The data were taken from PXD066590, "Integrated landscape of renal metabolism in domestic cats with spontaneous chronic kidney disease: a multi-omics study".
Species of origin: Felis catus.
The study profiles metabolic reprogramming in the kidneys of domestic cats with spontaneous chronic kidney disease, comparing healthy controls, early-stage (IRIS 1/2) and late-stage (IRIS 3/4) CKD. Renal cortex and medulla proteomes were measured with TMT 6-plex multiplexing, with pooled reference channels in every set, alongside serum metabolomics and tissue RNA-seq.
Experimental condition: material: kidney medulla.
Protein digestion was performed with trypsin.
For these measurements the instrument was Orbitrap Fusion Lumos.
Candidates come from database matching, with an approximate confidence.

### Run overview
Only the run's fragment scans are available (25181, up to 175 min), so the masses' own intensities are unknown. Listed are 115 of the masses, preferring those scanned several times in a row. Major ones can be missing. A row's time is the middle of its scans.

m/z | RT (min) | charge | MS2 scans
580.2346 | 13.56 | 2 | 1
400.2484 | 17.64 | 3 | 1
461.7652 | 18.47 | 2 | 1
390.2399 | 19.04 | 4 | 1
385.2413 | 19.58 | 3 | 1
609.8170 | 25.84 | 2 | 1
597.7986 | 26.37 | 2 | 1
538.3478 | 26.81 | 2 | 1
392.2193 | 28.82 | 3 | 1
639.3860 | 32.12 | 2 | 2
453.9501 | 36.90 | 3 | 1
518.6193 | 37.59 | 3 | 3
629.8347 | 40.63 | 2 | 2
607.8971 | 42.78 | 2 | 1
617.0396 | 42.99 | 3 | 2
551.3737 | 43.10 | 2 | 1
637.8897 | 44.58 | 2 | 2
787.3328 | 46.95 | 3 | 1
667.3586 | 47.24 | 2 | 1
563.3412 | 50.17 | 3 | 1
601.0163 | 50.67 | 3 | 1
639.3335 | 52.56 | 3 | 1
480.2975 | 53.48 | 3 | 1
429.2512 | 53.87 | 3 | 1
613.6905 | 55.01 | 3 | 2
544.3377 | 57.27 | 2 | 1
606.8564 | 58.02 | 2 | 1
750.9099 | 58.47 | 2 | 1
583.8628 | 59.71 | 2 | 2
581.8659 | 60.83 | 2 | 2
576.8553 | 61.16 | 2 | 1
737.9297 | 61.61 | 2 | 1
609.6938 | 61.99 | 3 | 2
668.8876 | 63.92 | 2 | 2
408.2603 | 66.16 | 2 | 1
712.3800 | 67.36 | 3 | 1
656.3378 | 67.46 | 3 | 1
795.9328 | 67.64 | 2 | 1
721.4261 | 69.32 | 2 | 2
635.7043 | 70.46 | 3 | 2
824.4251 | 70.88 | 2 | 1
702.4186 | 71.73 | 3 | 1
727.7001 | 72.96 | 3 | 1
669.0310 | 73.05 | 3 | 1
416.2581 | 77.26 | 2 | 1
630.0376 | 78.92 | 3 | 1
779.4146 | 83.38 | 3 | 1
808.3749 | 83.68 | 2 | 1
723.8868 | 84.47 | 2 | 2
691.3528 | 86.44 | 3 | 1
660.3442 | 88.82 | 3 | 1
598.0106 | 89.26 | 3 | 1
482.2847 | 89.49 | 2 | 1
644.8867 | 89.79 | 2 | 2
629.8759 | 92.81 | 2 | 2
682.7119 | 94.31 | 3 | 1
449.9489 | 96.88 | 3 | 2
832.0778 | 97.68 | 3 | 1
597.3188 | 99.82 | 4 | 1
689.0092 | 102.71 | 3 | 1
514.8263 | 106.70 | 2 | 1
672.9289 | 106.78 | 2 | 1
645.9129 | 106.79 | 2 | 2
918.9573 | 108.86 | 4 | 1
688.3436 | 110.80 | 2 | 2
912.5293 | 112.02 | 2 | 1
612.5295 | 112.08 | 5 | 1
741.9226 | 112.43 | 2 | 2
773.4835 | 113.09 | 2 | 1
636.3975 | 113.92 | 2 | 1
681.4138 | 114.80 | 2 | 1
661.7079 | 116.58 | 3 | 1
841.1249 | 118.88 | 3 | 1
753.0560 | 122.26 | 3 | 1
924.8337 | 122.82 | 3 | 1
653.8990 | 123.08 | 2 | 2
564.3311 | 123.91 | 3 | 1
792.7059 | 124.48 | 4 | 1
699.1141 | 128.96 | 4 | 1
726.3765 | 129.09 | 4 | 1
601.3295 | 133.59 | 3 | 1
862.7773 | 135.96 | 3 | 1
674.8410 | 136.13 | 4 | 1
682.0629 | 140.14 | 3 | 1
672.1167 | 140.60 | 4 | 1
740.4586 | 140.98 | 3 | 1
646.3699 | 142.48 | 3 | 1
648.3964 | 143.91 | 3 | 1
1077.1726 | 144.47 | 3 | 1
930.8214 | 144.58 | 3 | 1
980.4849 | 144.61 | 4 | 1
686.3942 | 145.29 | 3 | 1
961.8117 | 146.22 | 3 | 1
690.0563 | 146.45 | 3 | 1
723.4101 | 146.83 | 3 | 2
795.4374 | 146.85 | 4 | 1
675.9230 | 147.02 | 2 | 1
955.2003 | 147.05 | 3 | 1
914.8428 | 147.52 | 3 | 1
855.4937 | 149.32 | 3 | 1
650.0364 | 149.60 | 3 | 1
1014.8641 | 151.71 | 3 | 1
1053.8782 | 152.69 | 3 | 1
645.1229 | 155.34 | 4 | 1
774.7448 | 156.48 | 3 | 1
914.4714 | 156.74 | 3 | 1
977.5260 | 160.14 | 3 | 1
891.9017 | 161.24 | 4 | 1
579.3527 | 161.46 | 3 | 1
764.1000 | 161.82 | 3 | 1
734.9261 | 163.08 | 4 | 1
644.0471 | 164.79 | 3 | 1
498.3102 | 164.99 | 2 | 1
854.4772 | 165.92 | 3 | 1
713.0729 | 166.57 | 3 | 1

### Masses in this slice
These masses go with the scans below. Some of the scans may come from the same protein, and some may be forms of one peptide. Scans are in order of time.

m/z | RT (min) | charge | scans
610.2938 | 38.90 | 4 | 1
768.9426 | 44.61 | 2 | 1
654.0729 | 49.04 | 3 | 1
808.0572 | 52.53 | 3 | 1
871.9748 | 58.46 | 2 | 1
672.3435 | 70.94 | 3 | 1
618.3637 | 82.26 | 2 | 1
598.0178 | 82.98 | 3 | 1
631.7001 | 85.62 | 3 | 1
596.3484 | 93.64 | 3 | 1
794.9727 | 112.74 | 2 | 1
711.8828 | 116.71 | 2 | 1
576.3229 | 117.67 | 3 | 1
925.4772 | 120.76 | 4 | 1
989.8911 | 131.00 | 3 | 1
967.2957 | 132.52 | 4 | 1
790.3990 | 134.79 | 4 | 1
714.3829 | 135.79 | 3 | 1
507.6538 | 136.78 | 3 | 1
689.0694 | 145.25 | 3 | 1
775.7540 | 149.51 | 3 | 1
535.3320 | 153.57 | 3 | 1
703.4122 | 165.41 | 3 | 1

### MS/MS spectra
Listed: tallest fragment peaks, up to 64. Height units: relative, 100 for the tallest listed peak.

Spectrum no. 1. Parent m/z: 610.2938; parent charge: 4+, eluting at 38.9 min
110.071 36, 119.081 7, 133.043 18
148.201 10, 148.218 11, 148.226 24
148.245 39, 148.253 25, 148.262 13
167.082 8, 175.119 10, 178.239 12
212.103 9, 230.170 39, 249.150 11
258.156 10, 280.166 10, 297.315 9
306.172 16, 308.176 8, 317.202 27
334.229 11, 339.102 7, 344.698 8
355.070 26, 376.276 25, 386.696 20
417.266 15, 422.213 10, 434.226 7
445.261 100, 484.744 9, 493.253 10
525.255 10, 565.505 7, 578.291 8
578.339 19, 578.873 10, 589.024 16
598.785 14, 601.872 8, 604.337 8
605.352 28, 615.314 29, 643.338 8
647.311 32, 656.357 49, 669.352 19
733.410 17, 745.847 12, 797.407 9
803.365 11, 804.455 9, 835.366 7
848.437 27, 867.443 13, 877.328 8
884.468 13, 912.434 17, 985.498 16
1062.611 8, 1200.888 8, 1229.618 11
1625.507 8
Fragment assignments: 175.119 y1 +R | 669.352 y5 | 797.407 y6 +Q | 912.434 y7 +D | 525.255 y8++ +H | 598.785 y9++ +F | 647.311 y10++ +P | 835.366 y13++ +DTC(cam) | 317.202 b1 +(tmt)-S | 445.261 b2 +Q | 656.357 b4 +PN | 884.468 b6 +LD | 258.156 y2-CH4SO | 605.352 y5-CH4SO | 733.410 y6-CH4SO | 848.437 y7-CH4SO | 985.498 y8-CH4SO | 493.253 y8-CH4SO++ | 1229.618 y10-CH4SO | 615.314 y10-CH4SO++ | 803.365 y13-CH4SO++ | 867.443 b6-NH3 | 417.266 a2 | 110.071 H immonium | 133.043 C(cam) immonium | 230.170 whole tag
Assignment: (tmt)-SQPNLDTC(cam)PFHDQPHLM(ox)R
Estimated confidence: high
Protein: Cystatin C (CST3, D5MTH1)

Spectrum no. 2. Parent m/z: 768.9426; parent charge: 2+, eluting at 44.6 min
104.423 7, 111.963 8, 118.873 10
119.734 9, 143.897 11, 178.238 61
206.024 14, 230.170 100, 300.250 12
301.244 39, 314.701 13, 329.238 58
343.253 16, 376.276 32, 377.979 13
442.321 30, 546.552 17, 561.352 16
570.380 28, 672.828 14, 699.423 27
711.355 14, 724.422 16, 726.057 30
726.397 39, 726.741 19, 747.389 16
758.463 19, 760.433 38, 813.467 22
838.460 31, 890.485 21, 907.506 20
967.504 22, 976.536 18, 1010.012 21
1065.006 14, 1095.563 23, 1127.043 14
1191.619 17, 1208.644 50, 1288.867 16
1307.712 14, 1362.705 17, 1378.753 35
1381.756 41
Fragment assignments: 376.276 y1 +K(tmt) | 561.352 y3 +GQ | 724.422 y4 +Y | 838.460 y5 +N | 967.504 y6 +E | 1095.563 y7 +Q | 1208.644 y8 +L | 329.238 b1 +(tmt)-V | 442.321 b2 +L | 570.380 b3 +Q | 699.423 b4 +E | 813.467 b5 +N | 976.536 b6 +Y | 1191.619 y8-NH3 | 301.244 a1 | 760.433 parent-NH3++ | 230.170 whole tag
Assignment: (tmt)-VLQENYGQK(tmt)
Estimated confidence: high
Protein: Farnesyl pyrophosphate synthase (FDPS, A0ABI7WY04)

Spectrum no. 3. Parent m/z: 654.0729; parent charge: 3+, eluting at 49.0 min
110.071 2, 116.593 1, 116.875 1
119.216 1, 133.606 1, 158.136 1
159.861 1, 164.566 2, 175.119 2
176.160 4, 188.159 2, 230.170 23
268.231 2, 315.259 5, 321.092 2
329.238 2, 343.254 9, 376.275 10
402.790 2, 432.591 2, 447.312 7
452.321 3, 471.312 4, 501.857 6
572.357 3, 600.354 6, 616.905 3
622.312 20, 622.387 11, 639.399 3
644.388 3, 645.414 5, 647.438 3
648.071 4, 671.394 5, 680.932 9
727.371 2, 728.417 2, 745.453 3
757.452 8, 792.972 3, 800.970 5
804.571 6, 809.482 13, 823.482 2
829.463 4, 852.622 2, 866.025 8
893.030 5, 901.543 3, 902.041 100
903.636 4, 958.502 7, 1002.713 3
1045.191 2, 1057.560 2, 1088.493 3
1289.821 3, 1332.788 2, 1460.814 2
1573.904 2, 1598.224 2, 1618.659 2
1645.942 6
Fragment assignments: 376.275 y1 +K(tmt) | 447.312 y2 +A | 804.571 y3 +K(tmt) | 402.790 y3++ | 903.636 y4 +V | 452.321 y4++ | 1002.713 y5 +V | 501.857 y5++ | 616.905 y7++ +TE | 1289.821 y8 +G | 645.414 y8++ | 680.932 y9++ +A | 745.453 y10++ +E | 809.482 y11++ +Q | 343.254 b1 +(tmt)-I | 471.312 b2 +Q | 600.354 b3 +E | 671.394 b4 +A | 728.417 b5 +G | 829.463 b6 +T | 958.502 b7 +E | 757.452 b10++ +VVK(tmt) | 792.972 b11++ +A | 800.970 y11-NH3++ | 315.259 a1 | 572.357 a3 | 648.071 parent-H2O+++ | 230.170 whole tag
Assignment: (tmt)-IQEAGTEVVK(tmt)AK(tmt)
Estimated confidence: high
Protein: Malate dehydrogenase, mitochondrial (MDH2, K0J107)

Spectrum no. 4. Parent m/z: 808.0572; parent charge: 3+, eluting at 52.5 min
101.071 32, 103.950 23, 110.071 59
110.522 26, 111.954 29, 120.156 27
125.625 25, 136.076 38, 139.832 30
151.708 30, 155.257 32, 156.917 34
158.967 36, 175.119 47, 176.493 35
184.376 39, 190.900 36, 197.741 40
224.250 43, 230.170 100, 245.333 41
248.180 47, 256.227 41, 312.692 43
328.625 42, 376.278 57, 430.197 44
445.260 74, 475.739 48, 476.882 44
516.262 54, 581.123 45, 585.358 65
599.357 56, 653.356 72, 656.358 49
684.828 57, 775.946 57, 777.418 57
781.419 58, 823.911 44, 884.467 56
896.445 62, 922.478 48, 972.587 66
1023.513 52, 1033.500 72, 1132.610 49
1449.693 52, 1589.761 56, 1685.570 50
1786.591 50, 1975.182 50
Against scan 1, this peptide measures about 16.00 Da lighter. Recurring here: scan 1's b2, b4, b6 and y1. Shifted by that mass: scan 1's y5 to 653.356, y6 to 781.419, y7 to 896.445.
Fragment assignments: 175.119 y1 +R | 653.356 y5 | 781.419 y6 +Q | 896.445 y7 +D | 1033.500 y8 +H | 445.260 b2 +(tmt)-SQ | 656.358 b4 +PN | 884.467 b6 +LD | 101.071 Q immonium | 110.071 H immonium | 230.170 whole tag
Assignment: (tmt)-SQPNLDTC(cam)PFHDQPHLMR
Estimated confidence: fairly high
Protein: Cystatin C (CST3, D5MTH1)

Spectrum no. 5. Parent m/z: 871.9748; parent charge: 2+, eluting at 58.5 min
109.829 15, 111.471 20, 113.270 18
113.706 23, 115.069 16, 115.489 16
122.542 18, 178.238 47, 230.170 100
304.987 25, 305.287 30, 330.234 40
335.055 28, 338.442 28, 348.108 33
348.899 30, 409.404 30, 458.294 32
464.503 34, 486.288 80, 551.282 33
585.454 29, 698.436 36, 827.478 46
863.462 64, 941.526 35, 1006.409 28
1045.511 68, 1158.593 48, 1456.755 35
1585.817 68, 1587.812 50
Fragment assignments: 1045.511 y9 | 1158.593 y10 +I | 1456.755 y13 +AQV | 486.288 b3 +(tmt)-GAQ | 698.436 b5 +VI | 827.478 b6 +E | 941.526 b7 +N | 330.234 a2 | 458.294 a3 | 863.462 parent-NH3++ | 230.170 whole tag
Assignment: (tmt)-GAQVIENC(cam)PVTGIR
Estimated confidence: fairly high
Protein: Sarcosine dehydrogenase (SARDH, A0ABI7VTS0)

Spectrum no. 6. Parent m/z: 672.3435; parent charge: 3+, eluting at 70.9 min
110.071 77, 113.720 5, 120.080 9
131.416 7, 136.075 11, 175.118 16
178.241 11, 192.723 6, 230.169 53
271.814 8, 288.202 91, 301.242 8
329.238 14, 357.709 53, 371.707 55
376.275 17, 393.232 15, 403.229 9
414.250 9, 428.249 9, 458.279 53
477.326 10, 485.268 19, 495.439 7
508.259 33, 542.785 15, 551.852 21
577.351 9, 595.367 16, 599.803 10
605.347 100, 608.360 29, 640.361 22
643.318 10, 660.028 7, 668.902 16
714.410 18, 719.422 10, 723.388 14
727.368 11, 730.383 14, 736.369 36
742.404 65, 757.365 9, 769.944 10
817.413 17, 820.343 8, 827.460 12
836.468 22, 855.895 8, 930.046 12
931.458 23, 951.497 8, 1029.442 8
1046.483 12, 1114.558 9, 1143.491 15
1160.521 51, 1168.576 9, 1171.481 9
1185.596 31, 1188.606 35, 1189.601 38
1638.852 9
Fragment assignments: 175.118 y1 +R | 288.202 y2 +L | 403.229 y3 +D | 730.383 y6 +NNV | 817.413 y7 +S | 931.458 y8 +N | 1046.483 y9 +D | 1160.521 y10 +N | 329.238 b1 +(tmt)-V | 458.279 b2 +E | 605.347 b3 +F | 742.404 b4 +H | 371.707 b4++ | 428.249 b5++ +I | 485.268 b6++ +N | 542.785 b7++ +D | 599.803 b8++ +N | 643.318 b9++ +S | 757.365 b11++ +NN | 1143.491 y10-NH3 | 855.895 b13-NH3++ | 301.242 a1 | 577.351 a3 | 714.410 a4 | 110.071 H immonium | 120.080 F immonium | 230.169 whole tag
Assignment: (tmt)-VEFHINDNSNNVDLR
Estimated confidence: high
Protein: VWFA domain-containing protein (COL6A6, A0ABI7ZNB0)

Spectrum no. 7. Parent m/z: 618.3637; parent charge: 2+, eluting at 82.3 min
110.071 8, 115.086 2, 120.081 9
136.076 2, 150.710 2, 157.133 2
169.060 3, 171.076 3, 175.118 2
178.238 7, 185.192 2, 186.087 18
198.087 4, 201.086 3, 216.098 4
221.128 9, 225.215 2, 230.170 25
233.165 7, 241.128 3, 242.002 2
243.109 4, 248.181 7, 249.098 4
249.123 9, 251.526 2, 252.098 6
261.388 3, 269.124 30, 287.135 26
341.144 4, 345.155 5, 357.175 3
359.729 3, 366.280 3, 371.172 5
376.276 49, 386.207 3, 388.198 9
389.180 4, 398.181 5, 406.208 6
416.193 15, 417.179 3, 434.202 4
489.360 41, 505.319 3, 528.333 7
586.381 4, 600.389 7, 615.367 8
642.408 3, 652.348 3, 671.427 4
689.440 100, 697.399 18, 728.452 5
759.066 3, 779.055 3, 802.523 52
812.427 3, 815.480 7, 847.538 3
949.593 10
Fragment assignments: 376.276 y1 +K(tmt) | 489.360 y2 +L | 689.440 y4 +AE | 802.523 y5 +I | 949.593 y6 +F | 186.087 b2 +AN | 287.135 b3 +T | 434.202 b4 +F | 600.389 y3-H2O | 671.427 y4-H2O | 169.060 b2-NH3 | 269.124 b3-H2O | 416.193 b4-H2O | 417.179 b4-NH3 | 406.208 a4 | 198.087 internal NT-H2O | 201.086 internal AE | 216.098 internal NT | 221.128 internal TF-CO | 249.123 internal TF | 120.081 F immonium | 230.170 whole tag
Assignment: ANTFIAELK(tmt)
Estimated confidence: high
Protein: Malate dehydrogenase, mitochondrial (MDH2, K0J107)

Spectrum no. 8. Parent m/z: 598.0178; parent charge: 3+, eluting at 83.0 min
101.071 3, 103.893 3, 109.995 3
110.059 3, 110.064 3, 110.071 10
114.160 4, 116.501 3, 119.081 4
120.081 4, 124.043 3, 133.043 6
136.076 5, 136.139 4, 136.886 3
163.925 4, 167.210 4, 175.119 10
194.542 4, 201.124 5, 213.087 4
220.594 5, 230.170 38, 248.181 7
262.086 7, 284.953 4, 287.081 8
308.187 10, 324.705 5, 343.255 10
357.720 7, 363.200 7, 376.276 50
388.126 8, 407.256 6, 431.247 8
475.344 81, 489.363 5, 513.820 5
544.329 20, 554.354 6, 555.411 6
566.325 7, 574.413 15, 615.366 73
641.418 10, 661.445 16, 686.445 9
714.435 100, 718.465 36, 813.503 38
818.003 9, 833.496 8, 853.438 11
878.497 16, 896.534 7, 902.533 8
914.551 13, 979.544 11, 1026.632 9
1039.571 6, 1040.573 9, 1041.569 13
Fragment assignments: 376.276 y1 +K(tmt) | 475.344 y2 +V | 574.413 y3 +V | 661.445 y4 +S | 718.465 y5 +G | 878.497 y6 +C(cam) | 979.544 y7 +T | 431.247 b2 +(tmt)-SN | 544.329 b3 +L | 615.366 b4 +A | 714.435 b5 +V | 813.503 b6 +V | 914.551 b7 +T | 896.534 b7-H2O | 686.445 a5 | 201.124 internal VT | 262.086 internal TC(cam) | 133.043 C(cam) immonium | 230.170 whole tag
Assignment: (tmt)-SNLAVVTC(cam)GSVVK(tmt)
Estimated confidence: high
Protein: MIR domain-containing protein (SDF2, A0ABI7ZB73)

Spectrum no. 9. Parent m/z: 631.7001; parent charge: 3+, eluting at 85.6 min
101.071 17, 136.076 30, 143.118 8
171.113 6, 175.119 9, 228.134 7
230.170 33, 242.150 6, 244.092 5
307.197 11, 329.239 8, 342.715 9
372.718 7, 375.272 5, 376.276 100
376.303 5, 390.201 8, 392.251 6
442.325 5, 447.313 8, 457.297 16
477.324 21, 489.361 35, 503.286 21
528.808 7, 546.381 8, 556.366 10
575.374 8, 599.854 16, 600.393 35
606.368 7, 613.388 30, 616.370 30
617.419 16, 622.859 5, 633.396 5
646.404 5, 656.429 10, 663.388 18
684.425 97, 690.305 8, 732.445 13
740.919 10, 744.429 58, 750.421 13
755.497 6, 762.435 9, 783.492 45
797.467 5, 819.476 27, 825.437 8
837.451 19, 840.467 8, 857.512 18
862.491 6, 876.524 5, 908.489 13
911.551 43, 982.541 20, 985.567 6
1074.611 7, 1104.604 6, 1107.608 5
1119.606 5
Fragment assignments: 376.276 y1 +K(tmt) | 489.361 y2 +I | 617.419 y3 +Q | 732.445 y4 +D | 819.476 y5 +S | 982.541 y6 +Y | 329.239 b1 +(tmt)-V | 457.297 b2 +Q | 556.366 b3 +V | 613.388 b4 +G | 684.425 b5 +A | 783.492 b6 +V | 911.551 b7 +Q | 1074.611 b8 +Y | 600.393 y3-NH3 | 656.429 a5 | 755.497 a6 | 143.118 internal AV-CO | 171.113 internal AV | 228.134 internal QV | 242.150 internal QI | 244.092 internal DQ | 101.071 Q immonium | 136.076 Y immonium | 230.170 whole tag
Assignment: (tmt)-VQVGAVQYSDQIK(tmt)
Estimated confidence: high
Protein: VWFA domain-containing protein (COL6A6, A0ABI7ZNB0)
Probably mixed in: (tmt)-C(cam)LLQIQASSGETK(tmt)/3 at m/z 631.69, with 477.324 y2 | 503.286 b2 | 606.368 y3 | 616.370 b3 | 663.388 y4 | 744.429 b4 | 750.421 y5 | 837.451 y6 | 857.512 b5 | 908.489 y7 | 985.567 b6

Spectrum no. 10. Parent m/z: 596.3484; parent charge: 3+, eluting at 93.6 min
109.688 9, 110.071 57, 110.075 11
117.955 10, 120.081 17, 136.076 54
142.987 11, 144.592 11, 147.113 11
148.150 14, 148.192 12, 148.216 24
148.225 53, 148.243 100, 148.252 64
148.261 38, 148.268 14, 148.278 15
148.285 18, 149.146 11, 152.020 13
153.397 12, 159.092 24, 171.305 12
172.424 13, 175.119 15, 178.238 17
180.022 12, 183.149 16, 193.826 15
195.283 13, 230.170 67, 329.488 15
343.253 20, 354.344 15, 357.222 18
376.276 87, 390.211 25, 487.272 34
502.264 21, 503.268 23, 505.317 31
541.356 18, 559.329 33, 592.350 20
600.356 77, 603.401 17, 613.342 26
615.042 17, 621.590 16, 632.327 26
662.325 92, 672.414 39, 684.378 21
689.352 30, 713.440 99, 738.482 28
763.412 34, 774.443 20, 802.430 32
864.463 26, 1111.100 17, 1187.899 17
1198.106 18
Fragment assignments: 376.276 y1 +K(tmt) | 505.317 y2 +E | 592.350 y3 +S | 763.412 y5 +GN | 864.463 y6 +T | 487.272 b2 +(tmt)-EQ | 600.356 b3 +L | 713.440 b4 +L | 230.170 whole tag
Assignment: (tmt)-EQLLPITGNSEK(tmt)
Estimated confidence: high
Protein: VWFA domain-containing protein (COL6A6, A0ABI7ZNB0)

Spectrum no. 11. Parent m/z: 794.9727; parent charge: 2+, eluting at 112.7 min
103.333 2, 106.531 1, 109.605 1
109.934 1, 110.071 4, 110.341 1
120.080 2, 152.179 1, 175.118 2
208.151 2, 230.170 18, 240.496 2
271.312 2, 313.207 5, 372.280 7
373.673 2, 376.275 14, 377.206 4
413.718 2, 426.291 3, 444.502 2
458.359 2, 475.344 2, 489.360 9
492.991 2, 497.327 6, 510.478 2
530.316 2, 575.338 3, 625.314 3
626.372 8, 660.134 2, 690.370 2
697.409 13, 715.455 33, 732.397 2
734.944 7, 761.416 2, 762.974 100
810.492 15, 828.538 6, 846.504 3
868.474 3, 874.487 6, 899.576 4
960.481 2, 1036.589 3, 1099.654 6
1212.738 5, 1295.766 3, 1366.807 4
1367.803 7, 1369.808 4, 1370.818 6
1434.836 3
Fragment assignments: 376.275 y1 +K(tmt) | 489.360 y2 +L | 715.455 y4 +PE | 828.538 y5 +L | 899.576 y6 +A | 1099.654 y8 +AE | 1212.738 y9 +I | 377.206 b1 +(tmt)-M(ox) | 690.370 b4 +IAE | 874.487 b6 +AL | 426.291 b2-CH4SO | 497.327 b3-CH4SO | 626.372 b4-CH4SO | 697.409 b5-CH4SO | 810.492 b6-CH4SO | 1036.589 b8-CH4SO | 762.974 parent-CH4SO++ | 230.170 whole tag
Assignment: (tmt)-M(ox)IAEALPELK(tmt)
Estimated confidence: high
Protein: Malate dehydrogenase, mitochondrial (MDH2, K0J107)

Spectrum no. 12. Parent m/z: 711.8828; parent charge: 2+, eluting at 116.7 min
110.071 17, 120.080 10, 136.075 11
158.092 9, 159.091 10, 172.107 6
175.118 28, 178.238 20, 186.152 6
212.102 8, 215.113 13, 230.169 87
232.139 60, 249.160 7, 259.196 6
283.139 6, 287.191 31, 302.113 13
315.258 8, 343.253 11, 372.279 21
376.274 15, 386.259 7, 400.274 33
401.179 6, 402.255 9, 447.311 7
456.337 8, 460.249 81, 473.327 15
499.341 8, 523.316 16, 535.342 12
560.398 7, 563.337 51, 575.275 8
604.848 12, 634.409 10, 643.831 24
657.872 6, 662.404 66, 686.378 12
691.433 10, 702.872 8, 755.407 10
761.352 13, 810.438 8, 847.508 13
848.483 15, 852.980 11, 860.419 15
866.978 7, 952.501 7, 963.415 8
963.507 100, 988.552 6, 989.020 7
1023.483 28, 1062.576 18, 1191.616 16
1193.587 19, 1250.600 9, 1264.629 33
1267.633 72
Fragment assignments: 175.118 y1 +R | 232.139 y2 +G | 460.249 y4 +VE | 575.275 y5 +D | 761.352 y6 +W | 860.419 y7 +V | 1023.483 y8 +Y | 287.191 b1 +(tmt)-G | 400.274 b2 +I | 563.337 b3 +Y | 662.404 b4 +V | 848.483 b5 +W | 963.507 b6 +D | 1062.576 b7 +V | 1191.616 b8 +E | 158.092 y1-NH3 | 215.113 y2-NH3 | 259.196 a1 | 372.279 a2 | 535.342 a3 | 634.409 a4 | 702.872 parent-H2O++ | 302.113 internal WD | 401.179 internal VWD | 136.075 Y immonium | 159.091 W immonium | 230.169 whole tag
Assignment: (tmt)-GIYVWDVEGR
Estimated confidence: high
Protein: Ornithine aminotransferase (OAT, A0ABI7WPF8)

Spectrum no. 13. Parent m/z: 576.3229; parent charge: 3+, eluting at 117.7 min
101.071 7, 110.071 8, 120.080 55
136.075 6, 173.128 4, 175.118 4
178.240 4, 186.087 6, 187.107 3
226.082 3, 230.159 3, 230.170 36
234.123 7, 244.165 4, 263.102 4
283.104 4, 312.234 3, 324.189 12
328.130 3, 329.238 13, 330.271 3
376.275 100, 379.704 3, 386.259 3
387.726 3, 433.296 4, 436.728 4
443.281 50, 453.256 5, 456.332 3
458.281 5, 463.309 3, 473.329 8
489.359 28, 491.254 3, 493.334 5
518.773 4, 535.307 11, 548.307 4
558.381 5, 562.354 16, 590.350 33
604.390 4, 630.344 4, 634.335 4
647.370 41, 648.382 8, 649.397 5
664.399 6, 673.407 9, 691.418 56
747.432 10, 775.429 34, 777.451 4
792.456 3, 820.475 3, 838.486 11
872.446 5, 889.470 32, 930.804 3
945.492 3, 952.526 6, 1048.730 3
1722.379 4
Fragment assignments: 376.275 y1 +K(tmt) | 489.359 y2 +L | 691.418 y4 +DS | 838.486 y5 +F | 952.526 y6 +N | 329.238 b1 +(tmt)-V | 443.281 b2 +N | 590.350 b3 +F | 647.370 b4 +G | 775.429 b5 +Q | 889.470 b6 +N | 558.381 y3-H2O | 673.407 y4-H2O | 820.475 y5-H2O | 634.335 y9-NH3++ | 630.344 b4-NH3 | 872.446 b6-NH3 | 562.354 a3 | 747.432 a5 | 186.087 internal GQ | 263.102 internal FD | 101.071 Q immonium | 120.080 F immonium | 230.170 whole tag
Assignment: (tmt)-VNFGQNFDSLK(tmt)
Estimated confidence: high
Protein: VWFA domain-containing protein (COL6A6, A0ABI7ZNB0)

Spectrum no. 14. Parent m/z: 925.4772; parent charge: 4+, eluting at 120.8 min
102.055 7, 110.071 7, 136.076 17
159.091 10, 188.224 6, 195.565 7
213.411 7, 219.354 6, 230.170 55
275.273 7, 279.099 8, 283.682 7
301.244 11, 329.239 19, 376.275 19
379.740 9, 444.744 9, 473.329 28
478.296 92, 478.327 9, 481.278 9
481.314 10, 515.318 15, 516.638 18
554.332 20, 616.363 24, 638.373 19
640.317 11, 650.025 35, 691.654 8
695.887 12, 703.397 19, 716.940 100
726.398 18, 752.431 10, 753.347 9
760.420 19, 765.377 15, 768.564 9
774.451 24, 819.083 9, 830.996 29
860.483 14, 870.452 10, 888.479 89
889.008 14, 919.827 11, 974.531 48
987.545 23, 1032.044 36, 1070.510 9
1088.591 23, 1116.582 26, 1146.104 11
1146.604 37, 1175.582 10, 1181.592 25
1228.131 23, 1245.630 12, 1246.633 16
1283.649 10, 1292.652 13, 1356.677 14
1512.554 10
Fragment assignments: 376.275 y1 +K(tmt) | 473.329 y2 +P | 481.314 y4++ +MK(tmt) | 716.940 y8++ | 478.296 y8+++ | 774.451 y9++ +N(deam) | 516.638 y9+++ | 830.996 y10++ +I | 554.332 y10+++ | 974.531 y13++ +GDD | 650.025 y13+++ | 1032.044 y14++ +D | 1088.591 y15++ +L | 1146.104 y16++ +D | 1356.677 y19++ +EEY | 329.239 b1 +(tmt)-V | 515.318 b2 +W | 616.363 b3 +T | 703.397 b4 +S | 760.420 b5 +G | 888.479 b6 +Q | 987.545 b7 +V | 1116.582 b8 +E | 1245.630 b9 +E | 1283.649 y18-NH3++ | 301.244 a1 | 860.483 a6 | 279.099 internal YD | 102.055 E immonium | 136.076 Y immonium | 159.091 W immonium | 230.170 whole tag | 1246.633 b9 M+1
Assignment: (tmt)-VWTSGQVEEYDLDGDDIN(deam)SRVEMK(tmt)PK(tmt)
Estimated confidence: high
Protein: Aquaporin-1 (AQP1, A0ABI7XLC5)

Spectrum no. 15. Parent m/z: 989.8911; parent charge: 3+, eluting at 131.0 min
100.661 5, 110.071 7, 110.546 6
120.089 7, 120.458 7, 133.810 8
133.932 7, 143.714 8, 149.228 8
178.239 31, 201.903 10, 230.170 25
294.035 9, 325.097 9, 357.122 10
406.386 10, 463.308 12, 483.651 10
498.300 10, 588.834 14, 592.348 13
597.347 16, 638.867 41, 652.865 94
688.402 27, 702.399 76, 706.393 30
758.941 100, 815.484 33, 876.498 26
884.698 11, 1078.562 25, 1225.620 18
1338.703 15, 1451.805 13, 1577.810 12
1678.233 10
Fragment assignments: 463.308 y2 +SK(tmt) | 592.348 y3 +E | 706.393 y5 +GG | 876.498 y7 +GL | 1078.562 y9 +SD | 1225.620 y10 +F | 1338.703 y11 +I | 1451.805 y12 +L | 588.834 b7++ | 652.865 b8++ +Q | 702.399 b9++ +V | 758.941 b10++ +L | 815.484 b11++ +L | 230.170 whole tag
Assignment: (tmt)-K(tmt)ESTSQGQVLLIFSDGLGGESK(tmt)
Estimated confidence: high
Protein: VWFA domain-containing protein (COL6A6, A0ABI7ZNB0)

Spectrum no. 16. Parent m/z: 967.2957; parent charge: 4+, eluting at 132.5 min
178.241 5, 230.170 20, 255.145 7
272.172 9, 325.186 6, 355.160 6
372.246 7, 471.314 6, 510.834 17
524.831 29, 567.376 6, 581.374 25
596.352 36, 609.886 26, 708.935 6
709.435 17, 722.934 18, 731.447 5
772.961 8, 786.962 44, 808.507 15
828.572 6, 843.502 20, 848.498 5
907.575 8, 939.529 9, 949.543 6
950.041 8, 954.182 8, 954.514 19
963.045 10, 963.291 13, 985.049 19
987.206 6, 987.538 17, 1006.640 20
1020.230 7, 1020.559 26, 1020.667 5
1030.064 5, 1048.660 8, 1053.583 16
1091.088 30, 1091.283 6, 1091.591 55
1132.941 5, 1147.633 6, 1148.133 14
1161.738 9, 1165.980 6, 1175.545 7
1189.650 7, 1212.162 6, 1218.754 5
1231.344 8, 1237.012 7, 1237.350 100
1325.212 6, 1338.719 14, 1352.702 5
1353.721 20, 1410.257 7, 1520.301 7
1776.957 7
Fragment assignments: 272.172 y2 +PR | 596.352 y6 | 709.435 y7 +I | 808.507 y8 +V | 907.575 y9 +V | 1006.640 y10 +V | 1338.719 y13 +GC(cam)D | 848.498 y14++ +K(tmt) | 985.049 y16++ +C(cam)L | 1091.088 y18++ +PD | 1147.633 y19++ +L | 372.246 b2 +(tmt)-AA | 471.314 b3 +V | 828.572 b4 +K(tmt) | 1048.660 b6 +GY | 524.831 b6++ | 1161.738 b7 +L | 581.374 b7++ | 1218.754 b8 +G | 609.886 b8++ | 722.934 b10++ +PE | 786.962 b11++ +Q | 843.502 b12++ +L | 949.543 b14++ +PD | 954.182 b20+++ | 987.206 b21+++ +V | 1020.230 b22+++ +V | 1165.980 b27+++ | 1231.344 b29+++ +VP | 255.145 y2-NH3 | 1020.559 b15-H2O++ | 1020.667 a6 | 963.045 parent-NH3++++ | 325.186 internal PAGV | 355.160 internal PEQ | 230.170 whole tag | 950.041 b14++ M+1 | 954.514 b20+++ M+1 | 963.291 parent-NH3++++ M+1 | 987.538 b21+++ M+1 | 1091.591 y18++ M+1 | 1148.133 y19++ M+1
Assignment: (tmt)-AAVK(tmt)GYLGPEQLPDC(cam)LK(tmt)GC(cam)DVVVIPAGVPR
Estimated confidence: high
Protein: Malate dehydrogenase, mitochondrial (MDH2, K0J107)

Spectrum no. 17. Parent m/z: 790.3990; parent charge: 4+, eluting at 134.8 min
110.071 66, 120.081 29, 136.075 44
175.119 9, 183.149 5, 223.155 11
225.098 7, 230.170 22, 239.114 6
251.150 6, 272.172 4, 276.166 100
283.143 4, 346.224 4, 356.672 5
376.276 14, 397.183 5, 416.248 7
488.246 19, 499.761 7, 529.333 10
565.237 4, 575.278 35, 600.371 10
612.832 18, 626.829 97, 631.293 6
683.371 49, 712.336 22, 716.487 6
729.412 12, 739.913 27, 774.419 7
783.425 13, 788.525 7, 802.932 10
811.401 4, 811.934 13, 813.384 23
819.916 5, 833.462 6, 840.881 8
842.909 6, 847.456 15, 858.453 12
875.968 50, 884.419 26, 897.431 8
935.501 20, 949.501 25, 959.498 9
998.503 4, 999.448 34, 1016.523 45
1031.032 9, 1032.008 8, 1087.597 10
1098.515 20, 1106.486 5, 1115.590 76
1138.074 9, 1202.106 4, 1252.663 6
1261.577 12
Fragment assignments: 175.119 y1 +R | 276.166 y2 +T | 488.246 y4 +PD | 575.278 y5 +S | 712.336 y6 +H | 356.672 y6++ | 813.384 y7 +T | 884.419 y8 +A | 999.448 y9 +D | 1098.515 y10 +V | 1261.577 y11 +Y | 631.293 y11++ | 840.881 y16++ | 897.431 y17++ +I | 416.248 b1 +(tmt)-W | 529.333 b2 +L | 600.371 b3 +A | 729.412 b4 +E | 858.453 b5 +E | 959.498 b6 +T | 1016.523 b7 +G | 1115.590 b8 +V | 626.829 b9++ +H | 683.371 b10++ +I | 739.913 b11++ +I | 783.425 b12++ +S | 811.934 b13++ +G | 847.456 b14++ +A | 875.968 b15++ +G | 949.501 b16++ +F | 1031.032 b17++ +Y | 1138.074 b19++ +VD | 774.419 b12-H2O++ | 802.932 b13-H2O++ | 1087.597 a8 | 223.155 internal HI-CO | 225.098 internal HS | 239.114 internal TH | 251.150 internal HI | 397.183 internal ATHS | 110.071 H immonium | 120.081 F immonium | 136.075 Y immonium | 230.170 whole tag
Assignment: (tmt)-WLAEETGVHIISGAGFYVDATHSPDTR
Estimated confidence: high
Protein: N-acetyltaurine hydrolase (PTER, A0ABI7YS32)

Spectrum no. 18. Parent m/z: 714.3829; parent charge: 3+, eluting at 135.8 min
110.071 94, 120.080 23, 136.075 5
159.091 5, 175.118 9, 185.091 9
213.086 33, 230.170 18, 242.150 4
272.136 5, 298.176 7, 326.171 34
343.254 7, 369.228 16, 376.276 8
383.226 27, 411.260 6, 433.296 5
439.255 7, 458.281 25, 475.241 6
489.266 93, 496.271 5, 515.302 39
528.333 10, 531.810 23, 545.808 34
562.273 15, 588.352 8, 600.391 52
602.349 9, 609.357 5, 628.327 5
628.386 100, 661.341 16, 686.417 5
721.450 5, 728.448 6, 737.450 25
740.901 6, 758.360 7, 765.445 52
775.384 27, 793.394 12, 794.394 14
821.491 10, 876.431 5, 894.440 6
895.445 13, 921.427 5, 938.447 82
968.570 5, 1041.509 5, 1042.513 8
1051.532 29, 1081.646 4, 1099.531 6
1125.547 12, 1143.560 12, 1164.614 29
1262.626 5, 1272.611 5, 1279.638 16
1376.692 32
Fragment assignments: 175.118 y1 +R | 475.241 y3 +WN | 562.273 y4 +S | 661.341 y5 +V | 775.384 y6 +N | 938.447 y7 +Y | 1051.532 y8 +I | 1164.614 y9 +L | 1279.638 y10 +D | 1376.692 y11 +P | 343.254 b1 +(tmt)-L | 458.281 b2 +D | 515.302 b3 +G | 628.386 b4 +L | 765.445 b5 +H | 383.226 b5++ | 489.266 b7++ +PD | 545.808 b8++ +L | 602.349 b9++ +I | 740.901 b11++ +YN | 272.136 y2-NH3 | 758.360 y6-NH3 | 921.427 y7-NH3 | 1262.626 y10-NH3 | 600.391 a4 | 737.450 a5 | 185.091 internal PD-CO | 213.086 internal PD | 326.171 internal PDL | 439.255 internal PDLI | 110.071 H immonium | 136.075 Y immonium | 159.091 W immonium | 230.170 whole tag
Assignment: (tmt)-LDGLHPDLIYNVSWNR
Estimated confidence: high
Protein: Coronin (CORO1B, A0ABI8A6A9)

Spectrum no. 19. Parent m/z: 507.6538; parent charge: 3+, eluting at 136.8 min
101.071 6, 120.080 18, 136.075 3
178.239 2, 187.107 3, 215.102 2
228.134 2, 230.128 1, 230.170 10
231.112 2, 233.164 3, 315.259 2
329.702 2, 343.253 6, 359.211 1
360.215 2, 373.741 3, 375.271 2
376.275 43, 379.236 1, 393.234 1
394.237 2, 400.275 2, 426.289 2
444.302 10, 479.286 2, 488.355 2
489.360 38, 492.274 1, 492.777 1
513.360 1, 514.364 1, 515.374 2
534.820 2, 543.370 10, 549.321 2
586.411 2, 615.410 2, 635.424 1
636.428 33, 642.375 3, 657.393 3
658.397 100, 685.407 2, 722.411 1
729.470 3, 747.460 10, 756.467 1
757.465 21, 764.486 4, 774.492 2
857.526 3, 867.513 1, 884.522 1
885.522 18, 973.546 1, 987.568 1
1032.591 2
Fragment assignments: 376.275 y1 +K(tmt) | 489.360 y2 +L | 636.428 y3 +F | 764.486 y4 +Q | 343.253 b1 +(tmt)-L | 444.302 b2 +T | 543.370 b3 +V | 658.397 b4 +D | 757.465 b5 +V | 885.522 b6 +Q | 1032.591 b7 +F | 747.460 y4-NH3 | 426.289 b2-H2O | 867.513 b6-H2O | 315.259 a1 | 515.374 a3 | 729.470 a5 | 857.526 a6 | 187.107 internal VD-CO | 215.102 internal VD | 228.134 internal VQ | 101.071 Q immonium | 120.080 F immonium | 230.170 whole tag
Assignment: (tmt)-LTVDVQFLK(tmt)
Estimated confidence: high
Protein: N-acylethanolamine-hydrolyzing acid amidase (NAAA, A0ABI7X3P4)

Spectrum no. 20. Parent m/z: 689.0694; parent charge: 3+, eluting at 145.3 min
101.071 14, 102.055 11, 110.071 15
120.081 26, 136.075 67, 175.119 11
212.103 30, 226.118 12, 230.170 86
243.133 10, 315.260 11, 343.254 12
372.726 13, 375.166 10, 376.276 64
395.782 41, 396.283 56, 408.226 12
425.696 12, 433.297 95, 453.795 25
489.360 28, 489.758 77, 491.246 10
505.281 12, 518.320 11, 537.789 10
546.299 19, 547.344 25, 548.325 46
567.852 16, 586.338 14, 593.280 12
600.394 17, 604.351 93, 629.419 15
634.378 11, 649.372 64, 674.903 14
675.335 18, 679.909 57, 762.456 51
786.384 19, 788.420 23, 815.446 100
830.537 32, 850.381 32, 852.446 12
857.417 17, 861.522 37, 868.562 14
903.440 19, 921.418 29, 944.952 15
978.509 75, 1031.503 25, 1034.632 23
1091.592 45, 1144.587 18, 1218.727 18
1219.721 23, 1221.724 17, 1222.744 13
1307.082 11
Fragment assignments: 376.276 y1 +K(tmt) | 433.297 y2 +G | 548.325 y3 +D | 649.372 y4 +T | 762.456 y5 +L | 861.522 y6 +V | 505.281 b3 +(tmt)-TSS | 604.351 b4 +V | 815.446 b6 +PN | 978.509 b7 +Y | 1091.592 b8 +L | 372.726 y5-H2O++ | 586.338 b4-H2O | 212.103 internal PN | 375.166 internal PNY | 136.075 Y immonium | 230.170 whole tag
Assignment: (tmt)-TSSVPNYLIVLTDGK(tmt)
Estimated confidence: high
Protein: VWFA domain-containing protein (COL6A6, A0ABI7ZNB0)

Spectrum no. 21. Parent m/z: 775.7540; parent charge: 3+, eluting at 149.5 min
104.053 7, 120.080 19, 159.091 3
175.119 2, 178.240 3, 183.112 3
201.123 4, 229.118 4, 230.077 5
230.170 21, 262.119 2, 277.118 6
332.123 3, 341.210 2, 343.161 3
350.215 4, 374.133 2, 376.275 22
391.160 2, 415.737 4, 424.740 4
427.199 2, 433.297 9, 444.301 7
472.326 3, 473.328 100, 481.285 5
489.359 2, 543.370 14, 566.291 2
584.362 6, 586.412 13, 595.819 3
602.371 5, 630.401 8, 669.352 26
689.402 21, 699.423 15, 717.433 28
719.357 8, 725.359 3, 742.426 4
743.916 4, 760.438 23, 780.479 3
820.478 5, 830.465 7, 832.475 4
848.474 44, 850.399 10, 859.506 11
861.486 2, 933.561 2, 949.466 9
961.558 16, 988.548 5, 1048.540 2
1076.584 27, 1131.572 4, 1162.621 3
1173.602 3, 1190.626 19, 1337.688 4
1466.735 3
Fragment assignments: 376.275 y1 +K(tmt) | 473.328 y2 +P | 602.371 y3 +E | 689.402 y4 +S | 760.438 y5 +A | 859.506 y6 +V | 988.548 y7 +E | 444.301 b2 +(tmt)-TL | 543.370 b3 +V | 630.401 b4 +S | 717.433 b5 +S | 848.474 b6 +M | 961.558 b7 +I | 1076.584 b8 +D | 1190.626 b9 +N | 1337.688 b10 +F | 1466.735 b11 +E | 584.362 y3-H2O | 742.426 y5-H2O | 699.423 b5-H2O | 830.465 b6-H2O | 1173.602 b9-NH3 | 820.478 a6 | 933.561 a7 | 201.123 internal ID-CO | 229.118 internal ID | 230.077 internal DN | 262.119 internal NF | 277.118 internal FE | 343.161 internal IDN | 391.160 internal NFE | 104.053 M immonium | 120.080 F immonium | 230.170 whole tag
Assignment: (tmt)-TLVSSMIDNFEVASEPK(tmt)
Estimated confidence: high
Protein: VWFA domain-containing protein (COL6A6, A0ABI7ZNB0)

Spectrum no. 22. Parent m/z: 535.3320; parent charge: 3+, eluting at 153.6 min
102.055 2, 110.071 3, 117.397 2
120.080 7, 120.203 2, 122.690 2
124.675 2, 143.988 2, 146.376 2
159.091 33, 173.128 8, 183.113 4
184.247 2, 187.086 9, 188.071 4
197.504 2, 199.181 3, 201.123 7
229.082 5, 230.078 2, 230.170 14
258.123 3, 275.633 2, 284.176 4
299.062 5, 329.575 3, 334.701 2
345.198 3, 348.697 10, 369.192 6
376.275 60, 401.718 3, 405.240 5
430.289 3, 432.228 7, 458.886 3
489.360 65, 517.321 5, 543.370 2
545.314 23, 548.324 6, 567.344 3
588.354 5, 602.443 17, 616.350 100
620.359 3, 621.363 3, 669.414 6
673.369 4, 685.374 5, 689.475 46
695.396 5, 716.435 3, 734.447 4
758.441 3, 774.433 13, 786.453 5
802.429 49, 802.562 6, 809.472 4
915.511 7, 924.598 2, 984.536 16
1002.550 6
Fragment assignments: 376.275 y1 +K(tmt) | 489.360 y2 +I | 602.443 y3 +L | 689.475 y4 +S | 802.562 y5 +L | 345.198 b1 +(tmt)-D | 432.228 b2 +S | 545.314 b3 +L | 616.350 b4 +A | 802.429 b5 +W | 915.511 b6 +L | 1002.550 b7 +S | 984.536 b7-H2O | 517.321 a3 | 588.354 a4 | 774.433 a5 | 173.128 internal SL-CO | 183.113 internal SL-H2O | 201.123 internal SL | 258.123 internal AW | 159.091 W immonium | 230.170 whole tag
Assignment: (tmt)-DSLAWLSLIK(tmt)
Estimated confidence: high
Protein: deoxyribose-phosphate aldolase (DERA, A0ABI7Z4I7)

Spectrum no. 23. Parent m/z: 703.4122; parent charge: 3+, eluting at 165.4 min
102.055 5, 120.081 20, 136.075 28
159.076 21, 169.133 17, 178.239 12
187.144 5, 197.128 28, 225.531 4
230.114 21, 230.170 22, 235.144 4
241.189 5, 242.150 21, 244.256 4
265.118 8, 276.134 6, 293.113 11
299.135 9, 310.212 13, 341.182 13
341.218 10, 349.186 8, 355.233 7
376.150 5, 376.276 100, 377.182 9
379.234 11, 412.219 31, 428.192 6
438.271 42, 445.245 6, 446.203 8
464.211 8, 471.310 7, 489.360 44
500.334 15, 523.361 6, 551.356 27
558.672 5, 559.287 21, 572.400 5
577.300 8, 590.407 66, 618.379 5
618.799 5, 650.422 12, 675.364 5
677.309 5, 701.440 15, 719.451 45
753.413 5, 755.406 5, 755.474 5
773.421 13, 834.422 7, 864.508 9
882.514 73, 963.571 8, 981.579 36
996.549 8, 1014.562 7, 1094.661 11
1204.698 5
Fragment assignments: 376.276 y1 +K(tmt) | 489.360 y2 +L | 590.407 y3 +T | 719.451 y4 +E | 882.514 y5 +Y | 981.579 y6 +V | 1094.661 y7 +I | 159.076 b2 +TG | 230.114 b3 +A | 377.182 b4 +F | 464.211 b5 +S | 577.300 b6 +I | 773.421 b8 +PV | 1014.562 b10 +IQ | 572.400 y3-H2O | 701.440 y4-H2O | 864.508 y5-H2O | 963.571 y6-H2O | 446.203 b5-H2O | 559.287 b6-H2O | 755.406 b8-H2O | 996.549 b10-H2O | 349.186 a4 | 169.133 internal PV-CO | 197.128 internal PV | 242.150 internal IQ | 265.118 internal YE-CO | 276.134 internal GAF | 293.113 internal YE | 310.212 internal IPV | 341.218 internal VIQ | 355.233 internal IQI | 438.271 internal PVIQ | 445.245 internal FSIP | 551.356 internal PVIQI | 650.422 internal PVIQIV | 102.055 E immonium | 120.081 F immonium | 136.075 Y immonium | 230.170 whole tag
Assignment: TGAFSIPVIQIVYETLK(tmt)
Estimated confidence: high
Protein: ATP-dependent RNA helicase (DDX1, A0ABI7X6H9)

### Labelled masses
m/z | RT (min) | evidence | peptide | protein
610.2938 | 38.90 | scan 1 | (tmt)-SQPNLDTC(cam)PFHDQPHLM(ox)R | CST3
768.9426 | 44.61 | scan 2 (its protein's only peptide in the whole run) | (tmt)-VLQENYGQK(tmt) | FDPS (rests on one peptide)
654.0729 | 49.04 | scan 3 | (tmt)-IQEAGTEVVK(tmt)AK(tmt) | MDH2
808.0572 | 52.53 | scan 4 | (tmt)-SQPNLDTC(cam)PFHDQPHLMR | CST3
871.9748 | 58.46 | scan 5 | (tmt)-GAQVIENC(cam)PVTGIR | SARDH
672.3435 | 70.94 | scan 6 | (tmt)-VEFHINDNSNNVDLR | COL6A6
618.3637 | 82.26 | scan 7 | ANTFIAELK(tmt) | MDH2
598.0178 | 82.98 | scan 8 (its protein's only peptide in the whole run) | (tmt)-SNLAVVTC(cam)GSVVK(tmt) | SDF2 (rests on one peptide)
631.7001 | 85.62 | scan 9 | (tmt)-VQVGAVQYSDQIK(tmt) | COL6A6
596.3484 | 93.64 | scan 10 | (tmt)-EQLLPITGNSEK(tmt) | COL6A6
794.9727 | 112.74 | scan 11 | (tmt)-M(ox)IAEALPELK(tmt) | MDH2
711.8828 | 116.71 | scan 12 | (tmt)-GIYVWDVEGR | OAT
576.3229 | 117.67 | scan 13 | (tmt)-VNFGQNFDSLK(tmt) | COL6A6
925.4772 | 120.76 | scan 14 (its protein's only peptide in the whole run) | (tmt)-VWTSGQVEEYDLDGDDIN(deam)SRVEMK(tmt)PK(tmt) | AQP1 (rests on one peptide)
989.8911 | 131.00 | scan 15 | (tmt)-K(tmt)ESTSQGQVLLIFSDGLGGESK(tmt) | COL6A6
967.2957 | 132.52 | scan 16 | (tmt)-AAVK(tmt)GYLGPEQLPDC(cam)LK(tmt)GC(cam)DVVVIPAGVPR | MDH2
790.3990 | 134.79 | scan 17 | (tmt)-WLAEETGVHIISGAGFYVDATHSPDTR | PTER
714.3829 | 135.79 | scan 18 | (tmt)-LDGLHPDLIYNVSWNR | CORO1B
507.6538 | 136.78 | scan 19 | (tmt)-LTVDVQFLK(tmt) | NAAA
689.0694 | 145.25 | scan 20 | (tmt)-TSSVPNYLIVLTDGK(tmt) | COL6A6
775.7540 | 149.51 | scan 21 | (tmt)-TLVSSMIDNFEVASEPK(tmt) | COL6A6
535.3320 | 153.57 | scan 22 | (tmt)-DSLAWLSLIK(tmt) | DERA
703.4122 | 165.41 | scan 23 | TGAFSIPVIQIVYETLK(tmt) | DDX1

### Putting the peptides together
- Scans 3, 7, 11 and 16: 4 peptides of Malate dehydrogenase, mitochondrial (MDH2, K0J107). These scans cover residues 75-104, 177-185, 230-241 and 315-324 of its 338 residues.
- Scans 6, 9, 10, 13, 15, 20 and 21: 7 peptides of VWFA domain-containing protein (COL6A6, A0ABI7ZNB0). These scans cover residues 475-502, 536-550, 592-602, 1144-1155, 1292-1313 and 1979-1995 of its 2607 residues.